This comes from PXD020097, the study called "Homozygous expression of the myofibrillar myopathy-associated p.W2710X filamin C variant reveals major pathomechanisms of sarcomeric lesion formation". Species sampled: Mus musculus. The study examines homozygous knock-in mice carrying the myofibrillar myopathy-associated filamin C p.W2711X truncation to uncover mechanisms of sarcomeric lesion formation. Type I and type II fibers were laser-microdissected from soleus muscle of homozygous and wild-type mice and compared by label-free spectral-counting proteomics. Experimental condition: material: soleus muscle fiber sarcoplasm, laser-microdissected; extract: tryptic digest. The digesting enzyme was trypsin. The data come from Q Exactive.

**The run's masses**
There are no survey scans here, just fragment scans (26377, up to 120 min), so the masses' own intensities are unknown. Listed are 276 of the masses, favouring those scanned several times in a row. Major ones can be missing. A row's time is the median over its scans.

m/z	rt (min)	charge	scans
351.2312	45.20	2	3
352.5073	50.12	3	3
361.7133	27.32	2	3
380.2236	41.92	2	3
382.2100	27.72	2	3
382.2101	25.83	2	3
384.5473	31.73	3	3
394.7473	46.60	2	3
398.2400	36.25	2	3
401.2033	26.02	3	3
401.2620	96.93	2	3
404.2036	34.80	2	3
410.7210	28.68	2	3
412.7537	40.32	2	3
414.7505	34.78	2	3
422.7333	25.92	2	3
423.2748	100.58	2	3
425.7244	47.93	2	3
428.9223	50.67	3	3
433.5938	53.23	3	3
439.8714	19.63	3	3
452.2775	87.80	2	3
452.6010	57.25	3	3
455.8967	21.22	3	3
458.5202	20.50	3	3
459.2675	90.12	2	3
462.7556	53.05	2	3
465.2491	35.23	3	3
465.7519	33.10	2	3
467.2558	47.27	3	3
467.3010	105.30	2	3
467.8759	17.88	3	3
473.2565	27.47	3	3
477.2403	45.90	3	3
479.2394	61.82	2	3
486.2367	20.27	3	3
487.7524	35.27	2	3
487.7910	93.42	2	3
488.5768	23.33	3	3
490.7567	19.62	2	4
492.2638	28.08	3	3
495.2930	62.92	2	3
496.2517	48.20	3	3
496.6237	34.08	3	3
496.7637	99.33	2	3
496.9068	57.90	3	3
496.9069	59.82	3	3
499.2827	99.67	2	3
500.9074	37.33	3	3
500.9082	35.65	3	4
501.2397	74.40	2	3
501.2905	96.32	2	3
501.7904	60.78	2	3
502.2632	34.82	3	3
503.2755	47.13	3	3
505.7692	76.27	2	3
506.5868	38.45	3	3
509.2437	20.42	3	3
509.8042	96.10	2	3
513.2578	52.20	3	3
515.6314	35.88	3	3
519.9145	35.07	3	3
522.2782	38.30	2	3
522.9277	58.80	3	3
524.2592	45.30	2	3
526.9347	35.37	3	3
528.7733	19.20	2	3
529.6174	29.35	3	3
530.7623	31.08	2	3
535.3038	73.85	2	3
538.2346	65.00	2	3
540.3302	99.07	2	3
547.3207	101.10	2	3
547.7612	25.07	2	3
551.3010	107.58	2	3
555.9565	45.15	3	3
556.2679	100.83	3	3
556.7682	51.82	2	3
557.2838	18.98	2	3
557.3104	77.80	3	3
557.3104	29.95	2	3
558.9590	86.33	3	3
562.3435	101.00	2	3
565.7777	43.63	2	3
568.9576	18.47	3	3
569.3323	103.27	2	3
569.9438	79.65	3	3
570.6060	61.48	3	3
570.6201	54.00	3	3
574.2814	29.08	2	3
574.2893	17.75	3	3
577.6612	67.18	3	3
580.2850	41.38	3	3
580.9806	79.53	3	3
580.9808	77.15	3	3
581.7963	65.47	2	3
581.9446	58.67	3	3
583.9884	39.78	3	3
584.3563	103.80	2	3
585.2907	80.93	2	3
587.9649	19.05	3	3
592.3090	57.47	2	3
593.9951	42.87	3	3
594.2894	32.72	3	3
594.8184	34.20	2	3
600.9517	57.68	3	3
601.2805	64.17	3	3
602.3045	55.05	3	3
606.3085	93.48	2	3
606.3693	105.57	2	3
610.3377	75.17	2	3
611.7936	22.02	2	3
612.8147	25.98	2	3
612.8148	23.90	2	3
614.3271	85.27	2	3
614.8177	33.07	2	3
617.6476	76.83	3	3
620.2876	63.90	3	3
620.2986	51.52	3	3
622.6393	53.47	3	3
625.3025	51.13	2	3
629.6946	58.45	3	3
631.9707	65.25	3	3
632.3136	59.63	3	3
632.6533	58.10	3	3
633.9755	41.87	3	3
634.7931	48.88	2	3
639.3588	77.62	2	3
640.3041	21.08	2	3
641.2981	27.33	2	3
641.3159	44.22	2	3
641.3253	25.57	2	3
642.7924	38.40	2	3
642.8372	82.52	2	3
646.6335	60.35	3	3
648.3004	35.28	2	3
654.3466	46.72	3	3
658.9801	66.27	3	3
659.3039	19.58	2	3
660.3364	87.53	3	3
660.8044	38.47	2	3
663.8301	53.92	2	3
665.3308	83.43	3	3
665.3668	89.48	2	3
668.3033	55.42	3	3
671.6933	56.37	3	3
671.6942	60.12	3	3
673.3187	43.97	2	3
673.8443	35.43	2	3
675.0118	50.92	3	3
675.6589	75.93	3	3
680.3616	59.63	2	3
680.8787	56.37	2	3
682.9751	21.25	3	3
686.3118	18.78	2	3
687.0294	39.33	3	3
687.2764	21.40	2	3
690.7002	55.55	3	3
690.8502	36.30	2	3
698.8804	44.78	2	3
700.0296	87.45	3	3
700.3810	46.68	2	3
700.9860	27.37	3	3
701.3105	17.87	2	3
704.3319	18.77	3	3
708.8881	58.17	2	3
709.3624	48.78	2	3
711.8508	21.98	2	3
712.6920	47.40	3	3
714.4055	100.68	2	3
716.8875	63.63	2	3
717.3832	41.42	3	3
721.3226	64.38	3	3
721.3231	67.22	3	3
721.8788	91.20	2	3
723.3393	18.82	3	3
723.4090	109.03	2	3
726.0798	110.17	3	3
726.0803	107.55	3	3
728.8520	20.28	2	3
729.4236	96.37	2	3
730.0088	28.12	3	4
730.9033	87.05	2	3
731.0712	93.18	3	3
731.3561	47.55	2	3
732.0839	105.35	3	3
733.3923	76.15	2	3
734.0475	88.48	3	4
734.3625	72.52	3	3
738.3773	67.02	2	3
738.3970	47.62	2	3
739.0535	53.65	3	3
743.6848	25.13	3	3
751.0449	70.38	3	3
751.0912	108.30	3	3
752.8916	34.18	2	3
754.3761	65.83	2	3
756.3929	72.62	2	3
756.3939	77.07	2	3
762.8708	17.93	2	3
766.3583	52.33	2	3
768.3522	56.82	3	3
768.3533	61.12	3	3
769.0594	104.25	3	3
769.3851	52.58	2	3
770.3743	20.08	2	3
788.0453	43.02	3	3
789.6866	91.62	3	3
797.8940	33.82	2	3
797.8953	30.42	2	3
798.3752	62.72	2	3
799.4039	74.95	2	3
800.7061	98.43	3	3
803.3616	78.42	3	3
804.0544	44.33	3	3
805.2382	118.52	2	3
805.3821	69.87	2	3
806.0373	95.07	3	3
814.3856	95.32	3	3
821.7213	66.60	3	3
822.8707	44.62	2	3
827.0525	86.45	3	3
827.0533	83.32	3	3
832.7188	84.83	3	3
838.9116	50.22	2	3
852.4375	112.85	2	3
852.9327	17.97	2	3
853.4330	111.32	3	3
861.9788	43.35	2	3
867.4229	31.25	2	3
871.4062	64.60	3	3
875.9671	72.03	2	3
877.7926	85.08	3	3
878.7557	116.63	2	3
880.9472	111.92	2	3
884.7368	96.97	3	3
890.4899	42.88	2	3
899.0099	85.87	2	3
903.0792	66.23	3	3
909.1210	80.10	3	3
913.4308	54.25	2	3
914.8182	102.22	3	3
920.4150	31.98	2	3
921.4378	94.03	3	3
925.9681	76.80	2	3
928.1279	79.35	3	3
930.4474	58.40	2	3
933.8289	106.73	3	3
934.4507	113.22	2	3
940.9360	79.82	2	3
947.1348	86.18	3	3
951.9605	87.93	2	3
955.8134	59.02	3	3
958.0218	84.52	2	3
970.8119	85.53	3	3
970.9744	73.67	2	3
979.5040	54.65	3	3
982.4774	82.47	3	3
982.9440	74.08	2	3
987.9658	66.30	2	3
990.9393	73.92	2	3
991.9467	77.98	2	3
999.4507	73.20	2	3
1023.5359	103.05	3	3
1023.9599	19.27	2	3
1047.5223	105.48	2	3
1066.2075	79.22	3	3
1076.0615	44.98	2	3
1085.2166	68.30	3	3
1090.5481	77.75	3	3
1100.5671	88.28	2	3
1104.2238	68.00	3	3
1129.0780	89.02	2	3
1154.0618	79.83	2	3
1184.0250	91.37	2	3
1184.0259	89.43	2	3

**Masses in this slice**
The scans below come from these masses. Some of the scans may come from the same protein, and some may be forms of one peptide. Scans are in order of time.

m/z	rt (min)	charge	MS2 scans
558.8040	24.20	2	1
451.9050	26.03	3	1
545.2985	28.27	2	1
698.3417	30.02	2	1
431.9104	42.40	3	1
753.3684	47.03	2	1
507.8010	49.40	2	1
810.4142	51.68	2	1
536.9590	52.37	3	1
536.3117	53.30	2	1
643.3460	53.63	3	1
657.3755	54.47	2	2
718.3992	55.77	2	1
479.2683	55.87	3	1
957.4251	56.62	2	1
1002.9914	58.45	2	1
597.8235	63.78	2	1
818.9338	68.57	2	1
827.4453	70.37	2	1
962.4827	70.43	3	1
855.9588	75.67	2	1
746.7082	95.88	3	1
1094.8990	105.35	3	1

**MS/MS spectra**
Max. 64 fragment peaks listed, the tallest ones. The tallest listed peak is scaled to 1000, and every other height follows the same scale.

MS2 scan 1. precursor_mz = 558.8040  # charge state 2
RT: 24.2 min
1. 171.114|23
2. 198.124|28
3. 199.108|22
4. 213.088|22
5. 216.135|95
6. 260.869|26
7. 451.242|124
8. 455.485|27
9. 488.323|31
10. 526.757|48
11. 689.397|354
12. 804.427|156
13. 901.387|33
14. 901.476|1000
First choice: SKPDSNLSIR (90%)
Matched peaks:
| m/z | ion |
|---|---|
| 198.124 | b_2-H2O |
| 199.108 | b_2-NH3 |
| 213.088 | internal PD |
| 216.135 | b_2 |
| 451.242 | y_8 2+ |
| 488.323 | y_4 |
| 689.397 | y_6 |
| 804.427 | y_7 |
| 901.476 | y_8 |

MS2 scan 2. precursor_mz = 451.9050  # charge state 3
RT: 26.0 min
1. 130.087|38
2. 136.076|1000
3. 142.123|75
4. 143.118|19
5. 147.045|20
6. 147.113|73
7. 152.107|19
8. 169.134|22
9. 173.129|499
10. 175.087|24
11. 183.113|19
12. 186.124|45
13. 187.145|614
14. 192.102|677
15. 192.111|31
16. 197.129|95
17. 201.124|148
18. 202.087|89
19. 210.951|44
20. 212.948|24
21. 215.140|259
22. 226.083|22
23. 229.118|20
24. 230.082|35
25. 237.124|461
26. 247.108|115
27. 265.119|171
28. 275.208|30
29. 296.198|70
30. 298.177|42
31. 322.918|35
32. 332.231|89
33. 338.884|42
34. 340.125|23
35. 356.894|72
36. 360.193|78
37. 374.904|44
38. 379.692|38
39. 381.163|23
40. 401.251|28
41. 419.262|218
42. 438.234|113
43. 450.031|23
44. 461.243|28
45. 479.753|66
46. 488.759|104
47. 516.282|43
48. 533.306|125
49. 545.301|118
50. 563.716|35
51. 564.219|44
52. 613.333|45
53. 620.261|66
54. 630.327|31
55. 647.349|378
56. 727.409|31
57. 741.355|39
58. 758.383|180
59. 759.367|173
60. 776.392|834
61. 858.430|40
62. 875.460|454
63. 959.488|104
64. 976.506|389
First choice: YTLTVENNSGKK (99%)
Matched peaks:
| m/z | ion |
|---|---|
| 130.087 | y_1-NH3 |
| 136.076 | imm Y |
| 147.113 | y_1 |
| 173.129 | internal TV-CO |
| 183.113 | internal TV-H2O |
| 186.124 | internal GK |
| 187.145 | internal TL-CO |
| 197.129 | internal TL-H2O |
| 201.124 | internal TV |
| 215.140 | internal TL |
| 229.118 | internal VE |
| 237.124 | a_2 |
| 247.108 | b_2-H2O |
| 265.119 | b_2 |
| 275.208 | y_2 |
| 332.231 | y_3 |
| 360.193 | b_3-H2O |
| 379.692 | y_7-H2O 2+ |
| 401.251 | y_4-H2O |
| 419.262 | y_4 |
| 438.234 | y_8 2+ |
| 461.243 | b_4-H2O |
| 479.753 | y_9-H2O 2+ |
| 488.759 | y_9 2+ |
| 516.282 | y_5-NH3 |
| 533.306 | y_5 |
| 545.301 | y_10 2+ |
| 630.327 | y_6-NH3 |
| 647.349 | y_6 |
| 758.383 | y_7-H2O |
| 759.367 | y_7-NH3 |
| 776.392 | y_7 |
| 858.430 | y_8-NH3 |
| 875.460 | y_8 |
| 959.488 | y_9-NH3 |
| 976.506 | y_9 |

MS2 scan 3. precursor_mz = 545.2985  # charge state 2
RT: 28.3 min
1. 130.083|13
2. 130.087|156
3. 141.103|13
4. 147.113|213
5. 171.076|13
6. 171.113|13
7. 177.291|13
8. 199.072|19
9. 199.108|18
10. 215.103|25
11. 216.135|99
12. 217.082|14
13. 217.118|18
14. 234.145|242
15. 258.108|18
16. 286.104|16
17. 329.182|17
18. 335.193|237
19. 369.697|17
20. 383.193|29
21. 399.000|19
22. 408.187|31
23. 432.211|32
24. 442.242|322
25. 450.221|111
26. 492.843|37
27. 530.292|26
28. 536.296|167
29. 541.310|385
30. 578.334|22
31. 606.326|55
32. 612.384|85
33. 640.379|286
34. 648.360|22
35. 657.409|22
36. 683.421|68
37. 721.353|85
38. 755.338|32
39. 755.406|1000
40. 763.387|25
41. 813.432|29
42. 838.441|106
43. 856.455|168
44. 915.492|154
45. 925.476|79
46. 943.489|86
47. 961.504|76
First choice: [Carbamidomethyl]-RLDVVDTSK (70%)
Matched peaks:
| m/z | ion |
|---|---|
| 130.087 | y_1-NH3 |
| 147.113 | y_1 |
| 199.072 | internal DT-H2O |
| 215.103 | internal DV |
| 216.135 | y_2-H2O |
| 217.082 | internal DT |
| 217.118 | y_2-NH3 |
| 234.145 | y_2 |
| 335.193 | y_3 |
| 369.697 | b_6-NH3 2+ |
| 432.211 | y_4-H2O |
| 442.242 | b_3 |
| 450.221 | y_4 |
| 536.296 | precursor-H2O 2+ |
| 541.310 | b_4 |
| 612.384 | a_5 |
| 640.379 | b_5 |
| 648.360 | y_6 |
| 755.406 | b_6 |
| 763.387 | y_7 |
| 838.441 | b_7-H2O |
| 856.455 | b_7 |
| 915.492 | a_8 |
| 925.476 | b_8-H2O |
| 943.489 | b_8 |

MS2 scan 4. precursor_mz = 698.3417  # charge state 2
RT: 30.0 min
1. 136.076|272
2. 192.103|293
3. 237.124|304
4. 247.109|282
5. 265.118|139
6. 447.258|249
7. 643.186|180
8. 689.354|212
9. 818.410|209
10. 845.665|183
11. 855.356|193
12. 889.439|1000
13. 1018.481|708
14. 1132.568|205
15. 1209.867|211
First choice: YTIEAENQSGK[Formyl]K (70%); alternatively YTIEAENQSGKK[Formyl] (15%)
Too few site-determining ions to place the modification firmly.
Matched peaks for the leading candidate:
| m/z | ion |
|---|---|
| 136.076 | imm Y |
| 237.124 | a_2 |
| 247.109 | b_2-H2O |
| 265.118 | b_2 |
| 447.258 | y_4 |
| 689.354 | y_6 |
| 889.439 | y_8 |
| 1018.481 | y_9 |

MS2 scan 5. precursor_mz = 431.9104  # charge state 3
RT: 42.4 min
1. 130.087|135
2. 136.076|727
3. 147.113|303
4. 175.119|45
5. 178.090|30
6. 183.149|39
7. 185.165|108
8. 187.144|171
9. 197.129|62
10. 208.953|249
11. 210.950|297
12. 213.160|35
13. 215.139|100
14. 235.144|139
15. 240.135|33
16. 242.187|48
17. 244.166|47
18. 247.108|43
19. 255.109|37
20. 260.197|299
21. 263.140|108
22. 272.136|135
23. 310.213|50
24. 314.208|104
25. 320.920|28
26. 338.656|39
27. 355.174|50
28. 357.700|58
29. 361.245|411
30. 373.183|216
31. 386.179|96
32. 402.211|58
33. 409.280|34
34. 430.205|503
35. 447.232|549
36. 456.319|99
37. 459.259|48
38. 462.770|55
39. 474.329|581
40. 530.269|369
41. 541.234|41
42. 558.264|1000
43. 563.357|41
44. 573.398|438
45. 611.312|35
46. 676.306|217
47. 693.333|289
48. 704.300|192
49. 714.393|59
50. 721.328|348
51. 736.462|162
First choice: RDTGQYVLTLK (99%)
Matched peaks:
| m/z | ion |
|---|---|
| 130.087 | y_1-NH3 |
| 136.076 | imm Y |
| 147.113 | y_1 |
| 178.090 | b_3-H2O 2+ |
| 185.165 | internal VL-CO |
| 187.144 | internal LT-CO |
| 197.129 | internal LT-H2O |
| 213.160 | internal VL |
| 215.139 | internal LT |
| 235.144 | internal YV-CO |
| 242.187 | y_2-H2O |
| 255.109 | b_2-NH3 |
| 260.197 | y_2 |
| 263.140 | internal YV |
| 272.136 | b_2 |
| 314.208 | internal VLT |
| 355.174 | b_3-H2O |
| 361.245 | y_3 |
| 373.183 | b_3 |
| 402.211 | a_4 |
| 430.205 | b_4 |
| 456.319 | y_4-H2O |
| 474.329 | y_4 |
| 530.269 | a_5 |
| 541.234 | b_5-NH3 |
| 558.264 | b_5 |
| 573.398 | y_5 |
| 693.333 | a_6 |
| 704.300 | b_6-NH3 |
| 721.328 | b_6 |
| 736.462 | y_6 |

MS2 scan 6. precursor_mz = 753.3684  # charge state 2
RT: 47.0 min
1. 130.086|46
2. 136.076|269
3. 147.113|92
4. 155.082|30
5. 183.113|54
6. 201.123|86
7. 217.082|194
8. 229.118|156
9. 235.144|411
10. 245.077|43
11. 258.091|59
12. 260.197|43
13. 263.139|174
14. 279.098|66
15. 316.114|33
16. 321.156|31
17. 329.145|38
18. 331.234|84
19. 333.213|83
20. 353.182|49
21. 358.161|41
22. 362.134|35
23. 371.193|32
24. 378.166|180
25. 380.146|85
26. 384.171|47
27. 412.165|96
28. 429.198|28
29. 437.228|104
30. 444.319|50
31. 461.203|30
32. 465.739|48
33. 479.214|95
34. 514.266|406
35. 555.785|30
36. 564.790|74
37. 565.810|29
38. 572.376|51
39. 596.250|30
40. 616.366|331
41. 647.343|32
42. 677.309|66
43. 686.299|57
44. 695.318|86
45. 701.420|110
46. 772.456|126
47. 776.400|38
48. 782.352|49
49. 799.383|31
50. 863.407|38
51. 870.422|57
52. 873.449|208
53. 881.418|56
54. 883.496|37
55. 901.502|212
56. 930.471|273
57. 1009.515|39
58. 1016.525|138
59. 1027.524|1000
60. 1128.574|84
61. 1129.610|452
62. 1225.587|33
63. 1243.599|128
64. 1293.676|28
First choice: VYDTPGPC[Carbamidomethyl]PSVSVK (99%)
Matched peaks:
| m/z | ion |
|---|---|
| 130.086 | y_1-NH3 |
| 136.076 | imm Y |
| 147.113 | y_1 |
| 155.082 | internal PG |
| 217.082 | internal DT |
| 235.144 | a_2 |
| 258.091 | internal PC[Carbamidomethyl] |
| 263.139 | b_2 |
| 279.098 | internal YD |
| 333.213 | y_3 |
| 353.182 | internal TPGP |
| 362.134 | internal YDT-H2O |
| 371.193 | internal PSVS |
| 378.166 | b_3 |
| 380.146 | internal YDT |
| 412.165 | internal PGPC[Carbamidomethyl] |
| 437.228 | y_8 2+ |
| 461.203 | b_4-H2O |
| 465.739 | y_9 2+ |
| 479.214 | b_4 |
| 514.266 | y_10 2+ |
| 555.785 | y_11-H2O 2+ |
| 564.790 | y_11 2+ |
| 596.250 | internal PGPC[Carbamidomethyl]PS |
| 616.366 | y_6 |
| 695.318 | y_13-NH3 2+ |
| 776.400 | y_7 |
| 873.449 | y_8 |
| 930.471 | y_9 |
| 1009.515 | y_10-H2O |
| 1027.524 | y_10 |
| 1128.574 | y_11 |
| 1225.587 | y_12-H2O |
| 1243.599 | y_12 |

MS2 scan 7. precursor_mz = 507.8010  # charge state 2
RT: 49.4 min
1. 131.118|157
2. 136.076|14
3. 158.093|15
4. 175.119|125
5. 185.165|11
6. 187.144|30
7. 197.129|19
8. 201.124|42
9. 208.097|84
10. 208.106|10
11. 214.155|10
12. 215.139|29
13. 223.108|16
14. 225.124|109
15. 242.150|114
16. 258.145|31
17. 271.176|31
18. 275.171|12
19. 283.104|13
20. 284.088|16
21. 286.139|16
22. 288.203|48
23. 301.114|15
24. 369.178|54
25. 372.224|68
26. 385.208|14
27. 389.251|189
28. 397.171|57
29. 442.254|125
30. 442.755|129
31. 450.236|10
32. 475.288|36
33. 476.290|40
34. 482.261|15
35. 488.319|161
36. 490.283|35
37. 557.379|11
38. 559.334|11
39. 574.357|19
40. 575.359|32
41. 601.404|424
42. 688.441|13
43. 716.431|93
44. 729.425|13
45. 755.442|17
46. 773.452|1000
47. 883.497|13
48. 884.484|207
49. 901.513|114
First choice: LQGDLVTIR (99%)
Matched peaks:
| m/z | ion |
|---|---|
| 158.093 | y_1-NH3 |
| 175.119 | y_1 |
| 187.144 | internal TI-CO |
| 197.129 | internal TI-H2O |
| 201.124 | internal VT |
| 214.155 | a_2 |
| 215.139 | internal TI |
| 225.124 | b_2-NH3 |
| 242.150 | b_2 |
| 271.176 | a_3 |
| 286.139 | internal GDL |
| 288.203 | y_2 |
| 301.114 | internal QGD |
| 372.224 | y_3-NH3 |
| 385.208 | internal GDLV |
| 389.251 | y_3 |
| 397.171 | b_4-NH3 |
| 442.254 | y_8-H2O 2+ |
| 442.755 | y_8-H2O 2+ isotope |
| 488.319 | y_4 |
| 601.404 | y_5 |
| 716.431 | y_6 |
| 755.442 | y_7-H2O |
| 773.452 | y_7 |
| 883.497 | y_8-H2O |
| 884.484 | y_8-NH3 |
| 901.513 | y_8 |

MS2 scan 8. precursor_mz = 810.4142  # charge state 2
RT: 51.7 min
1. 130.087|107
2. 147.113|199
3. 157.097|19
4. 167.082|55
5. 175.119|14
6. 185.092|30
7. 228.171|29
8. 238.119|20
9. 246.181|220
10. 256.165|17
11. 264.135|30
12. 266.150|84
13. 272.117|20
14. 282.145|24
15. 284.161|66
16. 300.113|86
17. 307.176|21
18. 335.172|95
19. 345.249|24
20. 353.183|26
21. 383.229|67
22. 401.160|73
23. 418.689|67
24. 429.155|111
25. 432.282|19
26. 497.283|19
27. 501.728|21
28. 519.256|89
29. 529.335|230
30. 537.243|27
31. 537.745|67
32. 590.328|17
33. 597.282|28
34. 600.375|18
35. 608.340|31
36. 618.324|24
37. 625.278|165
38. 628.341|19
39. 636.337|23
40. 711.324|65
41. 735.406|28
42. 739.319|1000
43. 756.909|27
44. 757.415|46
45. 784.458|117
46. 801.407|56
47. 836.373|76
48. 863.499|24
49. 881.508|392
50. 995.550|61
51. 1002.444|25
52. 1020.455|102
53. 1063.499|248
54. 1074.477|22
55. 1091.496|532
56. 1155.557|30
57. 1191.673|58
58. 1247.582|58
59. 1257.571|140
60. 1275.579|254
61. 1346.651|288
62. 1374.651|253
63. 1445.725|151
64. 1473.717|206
First choice: C[Pyro-carbamidomethyl]REPVNPPSAPSVVK (75%)
Matched peaks:
| m/z | ion |
|---|---|
| 130.087 | y_1-NH3 |
| 147.113 | y_1 |
| 157.097 | internal PS-CO |
| 167.082 | internal PS-H2O |
| 185.092 | internal PS |
| 228.171 | y_2-H2O |
| 246.181 | y_2 |
| 264.135 | internal PPS-H2O |
| 266.150 | internal PSV-H2O |
| 272.117 | a_2 |
| 282.145 | internal PPS |
| 284.161 | internal PSV |
| 300.113 | b_2 |
| 345.249 | y_3 |
| 353.183 | internal PPSA |
| 383.229 | internal PSVV |
| 401.160 | a_3 |
| 418.689 | b_7 2+ |
| 429.155 | b_3 |
| 432.282 | y_4 |
| 501.728 | b_9-H2O 2+ |
| 529.335 | y_5 |
| 537.243 | b_10-H2O 2+ |
| 597.282 | a_5 |
| 600.375 | y_6 |
| 625.278 | b_5 |
| 711.324 | a_6 |
| 739.319 | b_6 |
| 784.458 | y_8 |
| 801.407 | precursor-H2O 2+ |
| 836.373 | b_7 |
| 863.499 | y_9-H2O |
| 881.508 | y_9 |
| 995.550 | y_10 |
| 1002.444 | b_9-H2O |
| 1020.455 | b_9 |
| 1063.499 | a_10 |
| 1074.477 | b_10-NH3 |
| 1091.496 | b_10 |
| 1191.673 | y_12 |
| 1247.582 | a_12 |
| 1257.571 | b_12-H2O |
| 1275.579 | b_12 |
| 1346.651 | a_13 |
| 1374.651 | b_13 |
| 1445.725 | a_14 |
| 1473.717 | b_14 |

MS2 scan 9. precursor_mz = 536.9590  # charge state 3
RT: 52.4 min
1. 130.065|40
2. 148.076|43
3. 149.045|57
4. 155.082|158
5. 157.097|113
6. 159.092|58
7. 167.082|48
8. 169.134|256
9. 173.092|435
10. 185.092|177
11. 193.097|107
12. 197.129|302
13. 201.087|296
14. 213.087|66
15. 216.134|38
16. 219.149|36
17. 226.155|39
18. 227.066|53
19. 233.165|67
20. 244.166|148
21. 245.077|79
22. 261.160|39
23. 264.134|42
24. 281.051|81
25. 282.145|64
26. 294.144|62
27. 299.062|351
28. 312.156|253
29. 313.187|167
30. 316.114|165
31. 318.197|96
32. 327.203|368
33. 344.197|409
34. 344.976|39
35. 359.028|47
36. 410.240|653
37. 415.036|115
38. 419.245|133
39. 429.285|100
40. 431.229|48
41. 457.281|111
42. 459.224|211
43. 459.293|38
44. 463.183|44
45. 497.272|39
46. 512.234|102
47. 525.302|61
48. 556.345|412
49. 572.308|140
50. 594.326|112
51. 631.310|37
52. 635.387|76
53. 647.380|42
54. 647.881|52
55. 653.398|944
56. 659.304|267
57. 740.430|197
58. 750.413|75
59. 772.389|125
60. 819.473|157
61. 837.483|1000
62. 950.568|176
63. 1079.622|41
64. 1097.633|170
First choice: AEDPVFLPSPPSKPK (99%)
Matched peaks:
| m/z | ion |
|---|---|
| 157.097 | internal PS-CO |
| 167.082 | internal PS-H2O |
| 169.134 | internal PV-CO |
| 173.092 | a_2 |
| 185.092 | internal PS |
| 197.129 | internal PV |
| 201.087 | b_2 |
| 213.087 | internal DP |
| 216.134 | internal SK |
| 226.155 | y_2-H2O |
| 227.066 | internal ED-H2O |
| 233.165 | internal FL-CO |
| 244.166 | y_2 |
| 245.077 | internal ED |
| 261.160 | internal FL |
| 264.134 | internal PSP-H2O |
| 282.145 | internal PSP |
| 312.156 | internal DPV |
| 313.187 | internal PSK |
| 316.114 | b_3 |
| 318.197 | y_6-H2O 2+ |
| 327.203 | y_6 2+ |
| 344.197 | internal PVF |
| 410.240 | y_8-H2O 2+ |
| 419.245 | y_8 2+ |
| 457.281 | internal PVFL |
| 459.224 | internal DPVF |
| 459.293 | y_4 |
| 512.234 | b_5 |
| 556.345 | y_5 |
| 594.326 | internal PSPPSK |
| 631.310 | a_6 |
| 635.387 | y_6-H2O |
| 647.380 | y_12 2+ |
| 647.881 | y_12 2+ isotope |
| 653.398 | y_6 |
| 659.304 | b_6 |
| 740.430 | y_7 |
| 772.389 | b_7 |
| 819.473 | y_8-H2O |
| 837.483 | y_8 |
| 950.568 | y_9 |
| 1079.622 | y_10-H2O |
| 1097.633 | y_10 |

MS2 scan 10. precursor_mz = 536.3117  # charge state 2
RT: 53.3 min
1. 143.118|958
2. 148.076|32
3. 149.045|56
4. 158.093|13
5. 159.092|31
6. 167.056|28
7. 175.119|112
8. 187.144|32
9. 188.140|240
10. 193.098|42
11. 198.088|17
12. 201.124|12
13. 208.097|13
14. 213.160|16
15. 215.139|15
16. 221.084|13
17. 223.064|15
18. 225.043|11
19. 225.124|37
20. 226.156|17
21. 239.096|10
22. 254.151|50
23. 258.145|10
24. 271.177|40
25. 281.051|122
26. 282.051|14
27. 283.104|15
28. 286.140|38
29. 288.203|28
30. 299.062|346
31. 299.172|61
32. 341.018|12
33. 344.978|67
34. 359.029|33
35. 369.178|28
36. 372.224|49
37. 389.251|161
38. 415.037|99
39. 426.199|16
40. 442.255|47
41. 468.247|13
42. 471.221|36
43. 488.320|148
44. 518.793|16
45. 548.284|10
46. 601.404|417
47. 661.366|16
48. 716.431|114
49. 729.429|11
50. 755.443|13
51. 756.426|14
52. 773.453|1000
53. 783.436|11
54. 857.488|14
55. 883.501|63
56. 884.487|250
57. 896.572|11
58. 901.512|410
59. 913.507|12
Relative to scan 7, the neutral mass is about 57.02 Da heavier. The peaks in common include that scan's y_1, y_2, y_3, y_4, y_5, y_6, y_7 and y_8. Moved by the same mass: that scan's b_2 to 299.172.
First choice: [Carbamidomethyl]-LQGDLVTIR (90%)
Matched peaks:
| m/z | ion |
|---|---|
| 143.118 | a_1 |
| 158.093 | y_1-NH3 |
| 175.119 | y_1 |
| 187.144 | internal TI-CO |
| 201.124 | internal VT |
| 213.160 | internal LV |
| 215.139 | internal TI |
| 271.177 | a_2 |
| 286.140 | internal GDL |
| 288.203 | y_2 |
| 299.172 | b_2 |
| 372.224 | y_3-NH3 |
| 389.251 | y_3 |
| 442.255 | y_8-H2O 2+ |
| 471.221 | b_4 |
| 488.320 | y_4 |
| 601.404 | y_5 |
| 716.431 | y_6 |
| 755.443 | y_7-H2O |
| 756.426 | y_7-NH3 |
| 773.453 | y_7 |
| 883.501 | y_8-H2O |
| 884.487 | y_8-NH3 |
| 901.512 | y_8 |

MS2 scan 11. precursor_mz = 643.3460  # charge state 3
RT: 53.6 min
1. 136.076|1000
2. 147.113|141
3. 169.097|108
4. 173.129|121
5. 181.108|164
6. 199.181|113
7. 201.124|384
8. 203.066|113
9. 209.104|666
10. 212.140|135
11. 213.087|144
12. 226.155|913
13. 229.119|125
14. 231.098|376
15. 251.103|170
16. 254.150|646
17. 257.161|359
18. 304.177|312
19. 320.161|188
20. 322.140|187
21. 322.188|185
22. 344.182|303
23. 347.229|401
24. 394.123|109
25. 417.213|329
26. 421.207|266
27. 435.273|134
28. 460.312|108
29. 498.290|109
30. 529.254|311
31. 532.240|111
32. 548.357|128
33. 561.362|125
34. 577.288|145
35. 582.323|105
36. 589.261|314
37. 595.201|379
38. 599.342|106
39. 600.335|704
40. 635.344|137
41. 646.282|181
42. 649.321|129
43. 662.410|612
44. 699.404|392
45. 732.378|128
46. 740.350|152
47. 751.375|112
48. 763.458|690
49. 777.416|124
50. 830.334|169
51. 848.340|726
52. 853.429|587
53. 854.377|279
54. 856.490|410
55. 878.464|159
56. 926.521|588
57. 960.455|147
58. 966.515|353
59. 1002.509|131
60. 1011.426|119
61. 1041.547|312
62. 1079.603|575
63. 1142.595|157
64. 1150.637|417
First choice: [Carbamidomethyl]-AKTEIVSTDYTTTLTVK (45%); alternatively AK[Carbamidomethyl]TEIVSTDYTTTLTVK (20%)
Too few site-determining ions to place the modification firmly.
Matched peaks for the leading candidate:
| m/z | ion |
|---|---|
| 136.076 | imm Y |
| 147.113 | y_1 |
| 257.161 | b_2 |
| 344.182 | internal TEI |
| 347.229 | y_3 |
| 460.312 | y_4 |
| 561.362 | y_5 |
| 582.323 | b_5-H2O |
| 600.335 | b_5 |
| 662.410 | y_6 |
| 699.404 | b_6 |
| 763.458 | y_7 |
| 926.521 | y_8 |
| 1002.509 | b_9 |
| 1041.547 | y_9 |
| 1142.595 | y_10 |

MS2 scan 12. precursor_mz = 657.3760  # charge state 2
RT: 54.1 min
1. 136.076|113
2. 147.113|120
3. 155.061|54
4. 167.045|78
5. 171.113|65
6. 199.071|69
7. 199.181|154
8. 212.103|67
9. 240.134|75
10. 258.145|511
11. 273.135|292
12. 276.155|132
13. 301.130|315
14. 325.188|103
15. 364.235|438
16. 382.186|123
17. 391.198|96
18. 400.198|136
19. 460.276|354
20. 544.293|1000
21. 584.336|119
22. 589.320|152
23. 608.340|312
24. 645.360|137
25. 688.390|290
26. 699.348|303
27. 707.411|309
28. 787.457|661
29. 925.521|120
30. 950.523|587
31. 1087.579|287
First choice: IIHYVVEALEK (99%)
Matched peaks:
| m/z | ion |
|---|---|
| 136.076 | imm Y |
| 147.113 | y_1 |
| 199.181 | a_2 |
| 258.145 | y_2-H2O |
| 273.135 | internal HY-CO |
| 276.155 | y_2 |
| 301.130 | internal HY |
| 364.235 | b_3 |
| 400.198 | internal HYV |
| 460.276 | y_4 |
| 544.293 | y_9 2+ |
| 589.320 | y_5 |
| 688.390 | y_6 |
| 787.457 | y_7 |
| 925.521 | b_8 |
| 950.523 | y_8 |
| 1087.579 | y_9 |

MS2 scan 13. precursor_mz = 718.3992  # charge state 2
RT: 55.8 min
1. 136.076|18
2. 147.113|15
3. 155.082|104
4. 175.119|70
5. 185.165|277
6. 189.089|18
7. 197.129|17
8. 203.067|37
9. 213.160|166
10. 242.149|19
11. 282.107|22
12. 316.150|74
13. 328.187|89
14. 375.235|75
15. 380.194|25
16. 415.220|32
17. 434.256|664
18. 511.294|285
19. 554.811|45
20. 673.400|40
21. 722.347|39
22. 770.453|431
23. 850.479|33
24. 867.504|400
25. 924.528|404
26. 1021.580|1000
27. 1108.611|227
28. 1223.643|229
First choice: VLDSPGPPANITVR (99%)
Matched peaks:
| m/z | ion |
|---|---|
| 155.082 | internal PG |
| 175.119 | y_1 |
| 185.165 | a_2 |
| 203.067 | internal DS |
| 213.160 | b_2 |
| 316.150 | internal LDS |
| 328.187 | b_3 |
| 375.235 | y_3 |
| 380.194 | internal PPAN |
| 415.220 | b_4 |
| 434.256 | y_8 2+ |
| 511.294 | y_10 2+ |
| 554.811 | y_11 2+ |
| 673.400 | y_6 |
| 770.453 | y_7 |
| 850.479 | y_8-NH3 |
| 867.504 | y_8 |
| 924.528 | y_9 |
| 1021.580 | y_10 |
| 1108.611 | y_11 |
| 1223.643 | y_12 |

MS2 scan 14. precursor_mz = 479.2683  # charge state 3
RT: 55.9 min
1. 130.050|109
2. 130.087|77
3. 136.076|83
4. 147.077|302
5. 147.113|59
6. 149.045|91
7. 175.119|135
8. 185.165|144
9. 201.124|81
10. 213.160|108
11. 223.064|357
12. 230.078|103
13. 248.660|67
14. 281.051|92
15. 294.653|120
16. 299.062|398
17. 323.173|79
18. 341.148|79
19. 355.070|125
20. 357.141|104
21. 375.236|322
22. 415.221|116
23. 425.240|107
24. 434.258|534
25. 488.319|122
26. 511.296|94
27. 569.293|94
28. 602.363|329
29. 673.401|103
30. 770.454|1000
The same neutral mass as scan 13, in a different charge state and at about the same time. The peaks in common include scan 13's b_2, b_4, y_1, y_3, y_6, y_7, y_8 2+ and y_10 2+.
First choice: VLDSPGPPANITVR (99%)
Matched peaks:
| m/z | ion |
|---|---|
| 175.119 | y_1 |
| 185.165 | a_2 |
| 201.124 | internal TV |
| 213.160 | b_2 |
| 323.173 | internal GPPA |
| 357.141 | internal DSPG |
| 375.236 | y_3 |
| 415.221 | b_4 |
| 434.258 | y_8 2+ |
| 488.319 | y_4 |
| 511.296 | y_10 2+ |
| 569.293 | b_6 |
| 602.363 | y_5 |
| 673.401 | y_6 |
| 770.454 | y_7 |

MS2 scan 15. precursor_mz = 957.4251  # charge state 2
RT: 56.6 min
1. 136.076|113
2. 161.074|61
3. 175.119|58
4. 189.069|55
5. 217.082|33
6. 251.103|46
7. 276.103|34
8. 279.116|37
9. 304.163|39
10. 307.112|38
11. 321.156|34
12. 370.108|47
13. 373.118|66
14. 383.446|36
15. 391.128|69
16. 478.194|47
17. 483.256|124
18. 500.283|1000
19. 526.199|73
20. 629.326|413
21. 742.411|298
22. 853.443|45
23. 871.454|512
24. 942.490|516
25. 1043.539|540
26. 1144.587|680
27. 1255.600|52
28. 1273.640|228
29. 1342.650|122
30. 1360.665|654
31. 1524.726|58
First choice: GMSDYSETTAEIEPVER (99%)
Matched peaks:
| m/z | ion |
|---|---|
| 136.076 | imm Y |
| 161.074 | a_2 |
| 175.119 | y_1 |
| 189.069 | b_2 |
| 217.082 | internal SE |
| 251.103 | internal YS |
| 276.103 | b_3 |
| 304.163 | y_2 |
| 373.118 | b_4-H2O |
| 391.128 | b_4 |
| 483.256 | y_4-NH3 |
| 500.283 | y_4 |
| 629.326 | y_5 |
| 742.411 | y_6 |
| 853.443 | y_7-H2O |
| 871.454 | y_7 |
| 942.490 | y_8 |
| 1043.539 | y_9 |
| 1144.587 | y_10 |
| 1273.640 | y_11 |
| 1342.650 | y_12-H2O |
| 1360.665 | y_12 |

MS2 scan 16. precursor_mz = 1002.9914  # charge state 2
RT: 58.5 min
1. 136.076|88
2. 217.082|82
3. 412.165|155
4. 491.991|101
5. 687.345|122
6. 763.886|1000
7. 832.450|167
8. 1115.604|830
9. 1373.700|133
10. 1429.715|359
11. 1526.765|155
First choice: VYDTPGPC[Carbamidomethyl]PSVSVK[Formyl]EVSR (35%)
Matched peaks:
| m/z | ion |
|---|---|
| 136.076 | imm Y |
| 217.082 | internal DT |
| 412.165 | internal PGPC[Carbamidomethyl] |
| 763.886 | y_14 2+ |
| 832.450 | y_7 |
| 1115.604 | y_10 |
| 1429.715 | y_13 |
| 1526.765 | y_14 |

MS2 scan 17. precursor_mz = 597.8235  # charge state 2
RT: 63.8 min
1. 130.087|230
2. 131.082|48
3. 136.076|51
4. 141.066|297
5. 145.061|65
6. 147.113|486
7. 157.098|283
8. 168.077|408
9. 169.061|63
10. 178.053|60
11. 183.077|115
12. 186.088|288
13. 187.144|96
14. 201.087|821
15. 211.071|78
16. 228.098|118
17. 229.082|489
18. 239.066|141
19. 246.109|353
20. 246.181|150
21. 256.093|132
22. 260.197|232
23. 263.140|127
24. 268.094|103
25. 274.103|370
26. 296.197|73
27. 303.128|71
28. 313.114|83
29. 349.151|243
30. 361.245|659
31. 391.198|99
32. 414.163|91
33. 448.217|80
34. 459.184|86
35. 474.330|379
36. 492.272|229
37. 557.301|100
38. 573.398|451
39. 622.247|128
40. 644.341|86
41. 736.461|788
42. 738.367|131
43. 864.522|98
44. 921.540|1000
Relative to scan 5, the neutral mass is about 99.08 Da lighter. Recurring here: scan 5's y_1, y_2, y_3, y_4, y_5 and y_6. Shifted by that mass: that scan's b_3 to 274.103 (b_2 here), b_5 to 459.184 (b_4 here), b_6 to 622.247 (b_5 here).
First choice: [Carbamidomethyl]-DTGQYVLTLK (65%); alternatively D[Carbamidomethyl]TGQYVLTLK (5%)
Too few site-determining ions to place the modification firmly.
Matched peaks for the leading candidate:
| m/z | ion |
|---|---|
| 130.087 | y_1-NH3 |
| 136.076 | imm Y |
| 145.061 | a_1 |
| 147.113 | y_1 |
| 186.088 | internal GQ |
| 246.109 | a_2 |
| 256.093 | b_2-H2O |
| 260.197 | y_2 |
| 263.140 | internal YV |
| 274.103 | b_2 |
| 303.128 | a_3 |
| 313.114 | b_3-H2O |
| 349.151 | internal GQY |
| 361.245 | y_3 |
| 391.198 | internal QYV |
| 448.217 | internal GQYV |
| 459.184 | b_4 |
| 474.330 | y_4 |
| 573.398 | y_5 |
| 622.247 | b_5 |
| 736.461 | y_6 |
| 864.522 | y_7 |
| 921.540 | y_8 |

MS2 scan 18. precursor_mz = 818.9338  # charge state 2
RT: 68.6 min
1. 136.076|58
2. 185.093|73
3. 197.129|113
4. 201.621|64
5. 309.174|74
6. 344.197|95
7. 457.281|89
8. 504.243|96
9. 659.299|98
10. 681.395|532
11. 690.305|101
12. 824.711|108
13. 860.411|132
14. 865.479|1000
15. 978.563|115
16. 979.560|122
First choice: AEDPVFLPSPPSK[Formyl]PK (30%); alternatively AEDPVFLPSPPSKPK[Formyl] (10%)
Too few site-determining ions to place the modification firmly.
Matched peaks for the leading candidate:
| m/z | ion |
|---|---|
| 185.093 | internal PS |
| 197.129 | internal PV |
| 344.197 | internal PVF |
| 457.281 | internal PVFL |
| 659.299 | b_6 |
| 681.395 | y_6 |
| 865.479 | y_8 |
| 978.563 | y_9 |
| 979.560 | y_9 isotope |

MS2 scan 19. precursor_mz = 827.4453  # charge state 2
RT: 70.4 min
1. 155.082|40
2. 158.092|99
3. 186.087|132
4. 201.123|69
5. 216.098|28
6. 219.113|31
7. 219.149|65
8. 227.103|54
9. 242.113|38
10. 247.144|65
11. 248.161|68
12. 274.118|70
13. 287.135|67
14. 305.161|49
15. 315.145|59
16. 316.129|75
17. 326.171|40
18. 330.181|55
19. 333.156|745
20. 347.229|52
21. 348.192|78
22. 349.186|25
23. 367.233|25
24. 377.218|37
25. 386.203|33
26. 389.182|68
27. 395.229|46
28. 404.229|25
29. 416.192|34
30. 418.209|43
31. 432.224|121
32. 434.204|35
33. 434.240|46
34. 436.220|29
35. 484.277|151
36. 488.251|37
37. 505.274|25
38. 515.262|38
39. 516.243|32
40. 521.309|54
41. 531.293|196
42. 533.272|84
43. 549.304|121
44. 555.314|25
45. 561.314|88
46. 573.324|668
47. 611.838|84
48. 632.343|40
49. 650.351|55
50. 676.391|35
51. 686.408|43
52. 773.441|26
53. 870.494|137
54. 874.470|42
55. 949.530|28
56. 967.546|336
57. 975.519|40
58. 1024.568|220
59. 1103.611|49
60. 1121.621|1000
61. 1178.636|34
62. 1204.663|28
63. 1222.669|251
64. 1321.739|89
First choice: NAFVTPGPPSIPEVTK (99%)
Matched peaks:
| m/z | ion |
|---|---|
| 155.082 | internal PG |
| 158.092 | a_2 |
| 186.087 | b_2 |
| 201.123 | internal VT |
| 219.113 | internal AF |
| 219.149 | internal FV-CO |
| 227.103 | internal PE |
| 247.144 | internal FV |
| 248.161 | y_2 |
| 305.161 | a_3 |
| 315.145 | b_3-H2O |
| 316.129 | b_3-NH3 |
| 326.171 | internal PEV |
| 330.181 | internal FVT-H2O |
| 333.156 | b_3 |
| 347.229 | y_3 |
| 348.192 | internal FVT |
| 349.186 | internal PGPP |
| 395.229 | internal PPSI |
| 404.229 | a_4 |
| 432.224 | b_4 |
| 436.220 | internal PGPPS |
| 484.277 | y_9 2+ |
| 505.274 | a_5 |
| 515.262 | b_5-H2O |
| 516.243 | b_5-NH3 |
| 533.272 | b_5 |
| 549.304 | internal PGPPSI |
| 555.314 | y_5-H2O |
| 561.314 | y_11 2+ |
| 573.324 | y_5 |
| 611.838 | y_12 2+ |
| 686.408 | y_6 |
| 773.441 | y_7 |
| 870.494 | y_8 |
| 949.530 | y_9-H2O |
| 967.546 | y_9 |
| 1024.568 | y_10 |
| 1103.611 | y_11-H2O |
| 1121.621 | y_11 |
| 1204.663 | y_12-H2O |
| 1222.669 | y_12 |
| 1321.739 | y_13 |

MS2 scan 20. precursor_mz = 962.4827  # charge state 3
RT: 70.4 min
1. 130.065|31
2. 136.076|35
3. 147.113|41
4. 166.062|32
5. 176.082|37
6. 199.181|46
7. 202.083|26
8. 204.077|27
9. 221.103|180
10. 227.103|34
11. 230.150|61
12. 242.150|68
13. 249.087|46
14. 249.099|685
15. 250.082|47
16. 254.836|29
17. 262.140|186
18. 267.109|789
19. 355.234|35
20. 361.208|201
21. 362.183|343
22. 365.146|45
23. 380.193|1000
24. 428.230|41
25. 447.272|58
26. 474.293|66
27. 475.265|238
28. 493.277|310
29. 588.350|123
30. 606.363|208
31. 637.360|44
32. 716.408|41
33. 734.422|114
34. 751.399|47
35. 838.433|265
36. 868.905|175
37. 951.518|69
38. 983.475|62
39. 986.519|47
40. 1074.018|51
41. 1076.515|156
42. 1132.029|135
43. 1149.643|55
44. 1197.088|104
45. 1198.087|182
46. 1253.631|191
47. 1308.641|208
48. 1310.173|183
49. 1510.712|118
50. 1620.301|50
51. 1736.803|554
First choice: EHIIIQWTKPESDGGNEISNYLVDK (99%)
Matched peaks:
| m/z | ion |
|---|---|
| 136.076 | imm Y |
| 147.113 | y_1 |
| 202.083 | internal SN |
| 227.103 | internal PE |
| 230.150 | internal TK |
| 242.150 | internal IQ |
| 249.099 | b_2-H2O |
| 262.140 | y_2 |
| 267.109 | b_2 |
| 355.234 | internal IIQ |
| 361.208 | y_3 |
| 362.183 | b_3-H2O |
| 365.146 | internal SNY |
| 380.193 | b_3 |
| 428.230 | internal IQW |
| 474.293 | y_4 |
| 475.265 | b_4-H2O |
| 493.277 | b_4 |
| 588.350 | b_5-H2O |
| 606.363 | b_5 |
| 637.360 | y_5 |
| 716.408 | b_6-H2O |
| 734.422 | b_6 |
| 751.399 | y_6 |
| 838.433 | y_7 |
| 868.905 | y_16 2+ |
| 951.518 | y_8 |
| 983.475 | y_18 2+ |
| 1076.515 | y_19 2+ |
| 1132.029 | y_20-NH3 2+ |
| 1149.643 | b_9 |
| 1197.088 | y_21 2+ |
| 1253.631 | y_22 2+ |
| 1308.641 | y_12 |
| 1310.173 | y_23 2+ |
| 1510.712 | y_14 |
| 1736.803 | y_16 |

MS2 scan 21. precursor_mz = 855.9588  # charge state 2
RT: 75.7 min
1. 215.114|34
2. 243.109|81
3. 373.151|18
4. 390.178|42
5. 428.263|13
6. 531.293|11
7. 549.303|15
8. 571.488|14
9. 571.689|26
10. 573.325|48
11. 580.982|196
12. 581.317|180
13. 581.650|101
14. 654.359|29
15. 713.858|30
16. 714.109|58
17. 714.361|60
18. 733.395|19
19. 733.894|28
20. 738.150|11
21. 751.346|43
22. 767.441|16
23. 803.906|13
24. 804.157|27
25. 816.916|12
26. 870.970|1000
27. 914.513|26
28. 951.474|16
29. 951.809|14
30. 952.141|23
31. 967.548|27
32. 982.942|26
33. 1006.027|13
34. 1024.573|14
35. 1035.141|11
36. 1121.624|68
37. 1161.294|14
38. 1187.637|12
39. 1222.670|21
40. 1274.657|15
First choice: [Carbamidomethyl]-NAFVTPGPPSIPEVTK (40%)
Matched peaks:
| m/z | ion |
|---|---|
| 215.114 | a_2 |
| 243.109 | b_2 |
| 373.151 | b_3-NH3 |
| 390.178 | b_3 |
| 573.325 | y_5 |
| 967.548 | y_9 |
| 1024.573 | y_10 |
| 1121.624 | y_11 |
| 1222.670 | y_12 |

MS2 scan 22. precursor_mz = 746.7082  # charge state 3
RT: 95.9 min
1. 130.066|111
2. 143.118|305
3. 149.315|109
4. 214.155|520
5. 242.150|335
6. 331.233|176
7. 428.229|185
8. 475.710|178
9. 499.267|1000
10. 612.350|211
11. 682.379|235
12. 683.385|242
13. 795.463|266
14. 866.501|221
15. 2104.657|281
First choice: [Carbamidomethyl]-LAWALIEDNC[Carbamidomethyl]EALSYTAIK (40%)
Matched peaks:
| m/z | ion |
|---|---|
| 143.118 | a_1 |
| 214.155 | a_2 |
| 242.150 | b_2 |
| 331.233 | y_3 |
| 428.229 | b_3 |
| 499.267 | b_4 |
| 612.350 | b_5 |
| 682.379 | y_6 |
| 795.463 | y_7 |
| 866.501 | y_8 |

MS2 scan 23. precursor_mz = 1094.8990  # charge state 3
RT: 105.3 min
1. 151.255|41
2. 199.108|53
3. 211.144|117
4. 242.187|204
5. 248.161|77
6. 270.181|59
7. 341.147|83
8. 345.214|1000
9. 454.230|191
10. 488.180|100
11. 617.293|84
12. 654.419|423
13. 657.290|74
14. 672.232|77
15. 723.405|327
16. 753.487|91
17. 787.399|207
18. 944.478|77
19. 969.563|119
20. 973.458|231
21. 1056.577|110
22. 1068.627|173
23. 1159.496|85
First choice: [Carbamidomethyl]-VLPENIYGIGEPC[Carbamidomethyl]ETSDAVLVSEVPLVPTK (40%)
Matched peaks:
| m/z | ion |
|---|---|
| 199.108 | internal PT |
| 211.144 | internal LP |
| 242.187 | a_2 |
| 248.161 | y_2 |
| 270.181 | b_2 |
| 341.147 | internal PEN |
| 345.214 | y_3 |
| 454.230 | internal LPEN |
| 488.180 | internal PC[Carbamidomethyl]ET |
| 617.293 | internal PENIY |
| 654.419 | y_6 |
| 723.405 | b_6 |
| 753.487 | y_7 |
| 969.563 | y_9 |
| 1056.577 | b_9 |
| 1068.627 | y_10 |

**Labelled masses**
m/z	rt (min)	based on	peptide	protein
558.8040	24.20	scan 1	SKPDSNLSIR	Ttn
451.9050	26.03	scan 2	YTLTVENNSGKK	Ttn
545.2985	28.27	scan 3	[Carbamidomethyl]-RLDVVDTSK (uncertain)	Ttn, if the peptide is right
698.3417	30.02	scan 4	YTIEAENQSGK[Formyl]K (site uncertain)	Ttn
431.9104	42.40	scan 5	RDTGQYVLTLK	Ttn
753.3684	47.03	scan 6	VYDTPGPC[Carbamidomethyl]PSVSVK	Ttn
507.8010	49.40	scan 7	LQGDLVTIR	Ttn
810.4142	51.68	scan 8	C[Pyro-carbamidomethyl]REPVNPPSAPSVVK (uncertain)	Ttn, if the peptide is right
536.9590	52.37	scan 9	AEDPVFLPSPPSKPK	Ttn
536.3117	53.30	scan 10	[Carbamidomethyl]-LQGDLVTIR	Ttn
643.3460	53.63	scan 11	[Carbamidomethyl]-AKTEIVSTDYTTTLTVK (only a guess)	Ttn, if the peptide is right
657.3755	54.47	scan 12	IIHYVVEALEK	Ttn
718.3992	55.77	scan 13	VLDSPGPPANITVR	Ttn
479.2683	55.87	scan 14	VLDSPGPPANITVR	Ttn
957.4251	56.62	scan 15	GMSDYSETTAEIEPVER	Ttn
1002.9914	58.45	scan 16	VYDTPGPC[Carbamidomethyl]PSVSVK[Formyl]EVSR (only a guess)	Ttn, if the peptide is right
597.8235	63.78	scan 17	[Carbamidomethyl]-DTGQYVLTLK (uncertain)	Ttn, if the peptide is right
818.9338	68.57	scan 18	AEDPVFLPSPPSK[Formyl]PK (only a guess)	Ttn, if the peptide is right
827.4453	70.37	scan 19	NAFVTPGPPSIPEVTK	Ttn
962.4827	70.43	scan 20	EHIIIQWTKPESDGGNEISNYLVDK	Ttn
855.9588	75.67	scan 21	[Carbamidomethyl]-NAFVTPGPPSIPEVTK (only a guess)	Ttn, if the peptide is right
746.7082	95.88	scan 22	[Carbamidomethyl]-LAWALIEDNC[Carbamidomethyl]EALSYTAIK (only a guess)	Ttn, if the peptide is right
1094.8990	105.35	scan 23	[Carbamidomethyl]-VLPENIYGIGEPC[Carbamidomethyl]ETSDAVLVSEVPLVPTK (only a guess)	Ttn, if the peptide is right

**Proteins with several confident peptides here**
- Scans 1, 2, 4, 5, 6, 7, 9, 10, 12, 13, 14, 15, 19 and 20: 12 peptides of Titin (Ttn, A2ASS6). These scans cover residues 27644-27654, 27866-27880, 28063-28076, 28195-28205, 28850-28865, 30181-30190, 30215-30226, 30841-30849, 31043-31067, 31213-31229, 31304-31315 and 31323-31336 of its 35213 residues. Scans 3, 8, 11, 16, 17, 18, 21, 22 and 23 may belong here too.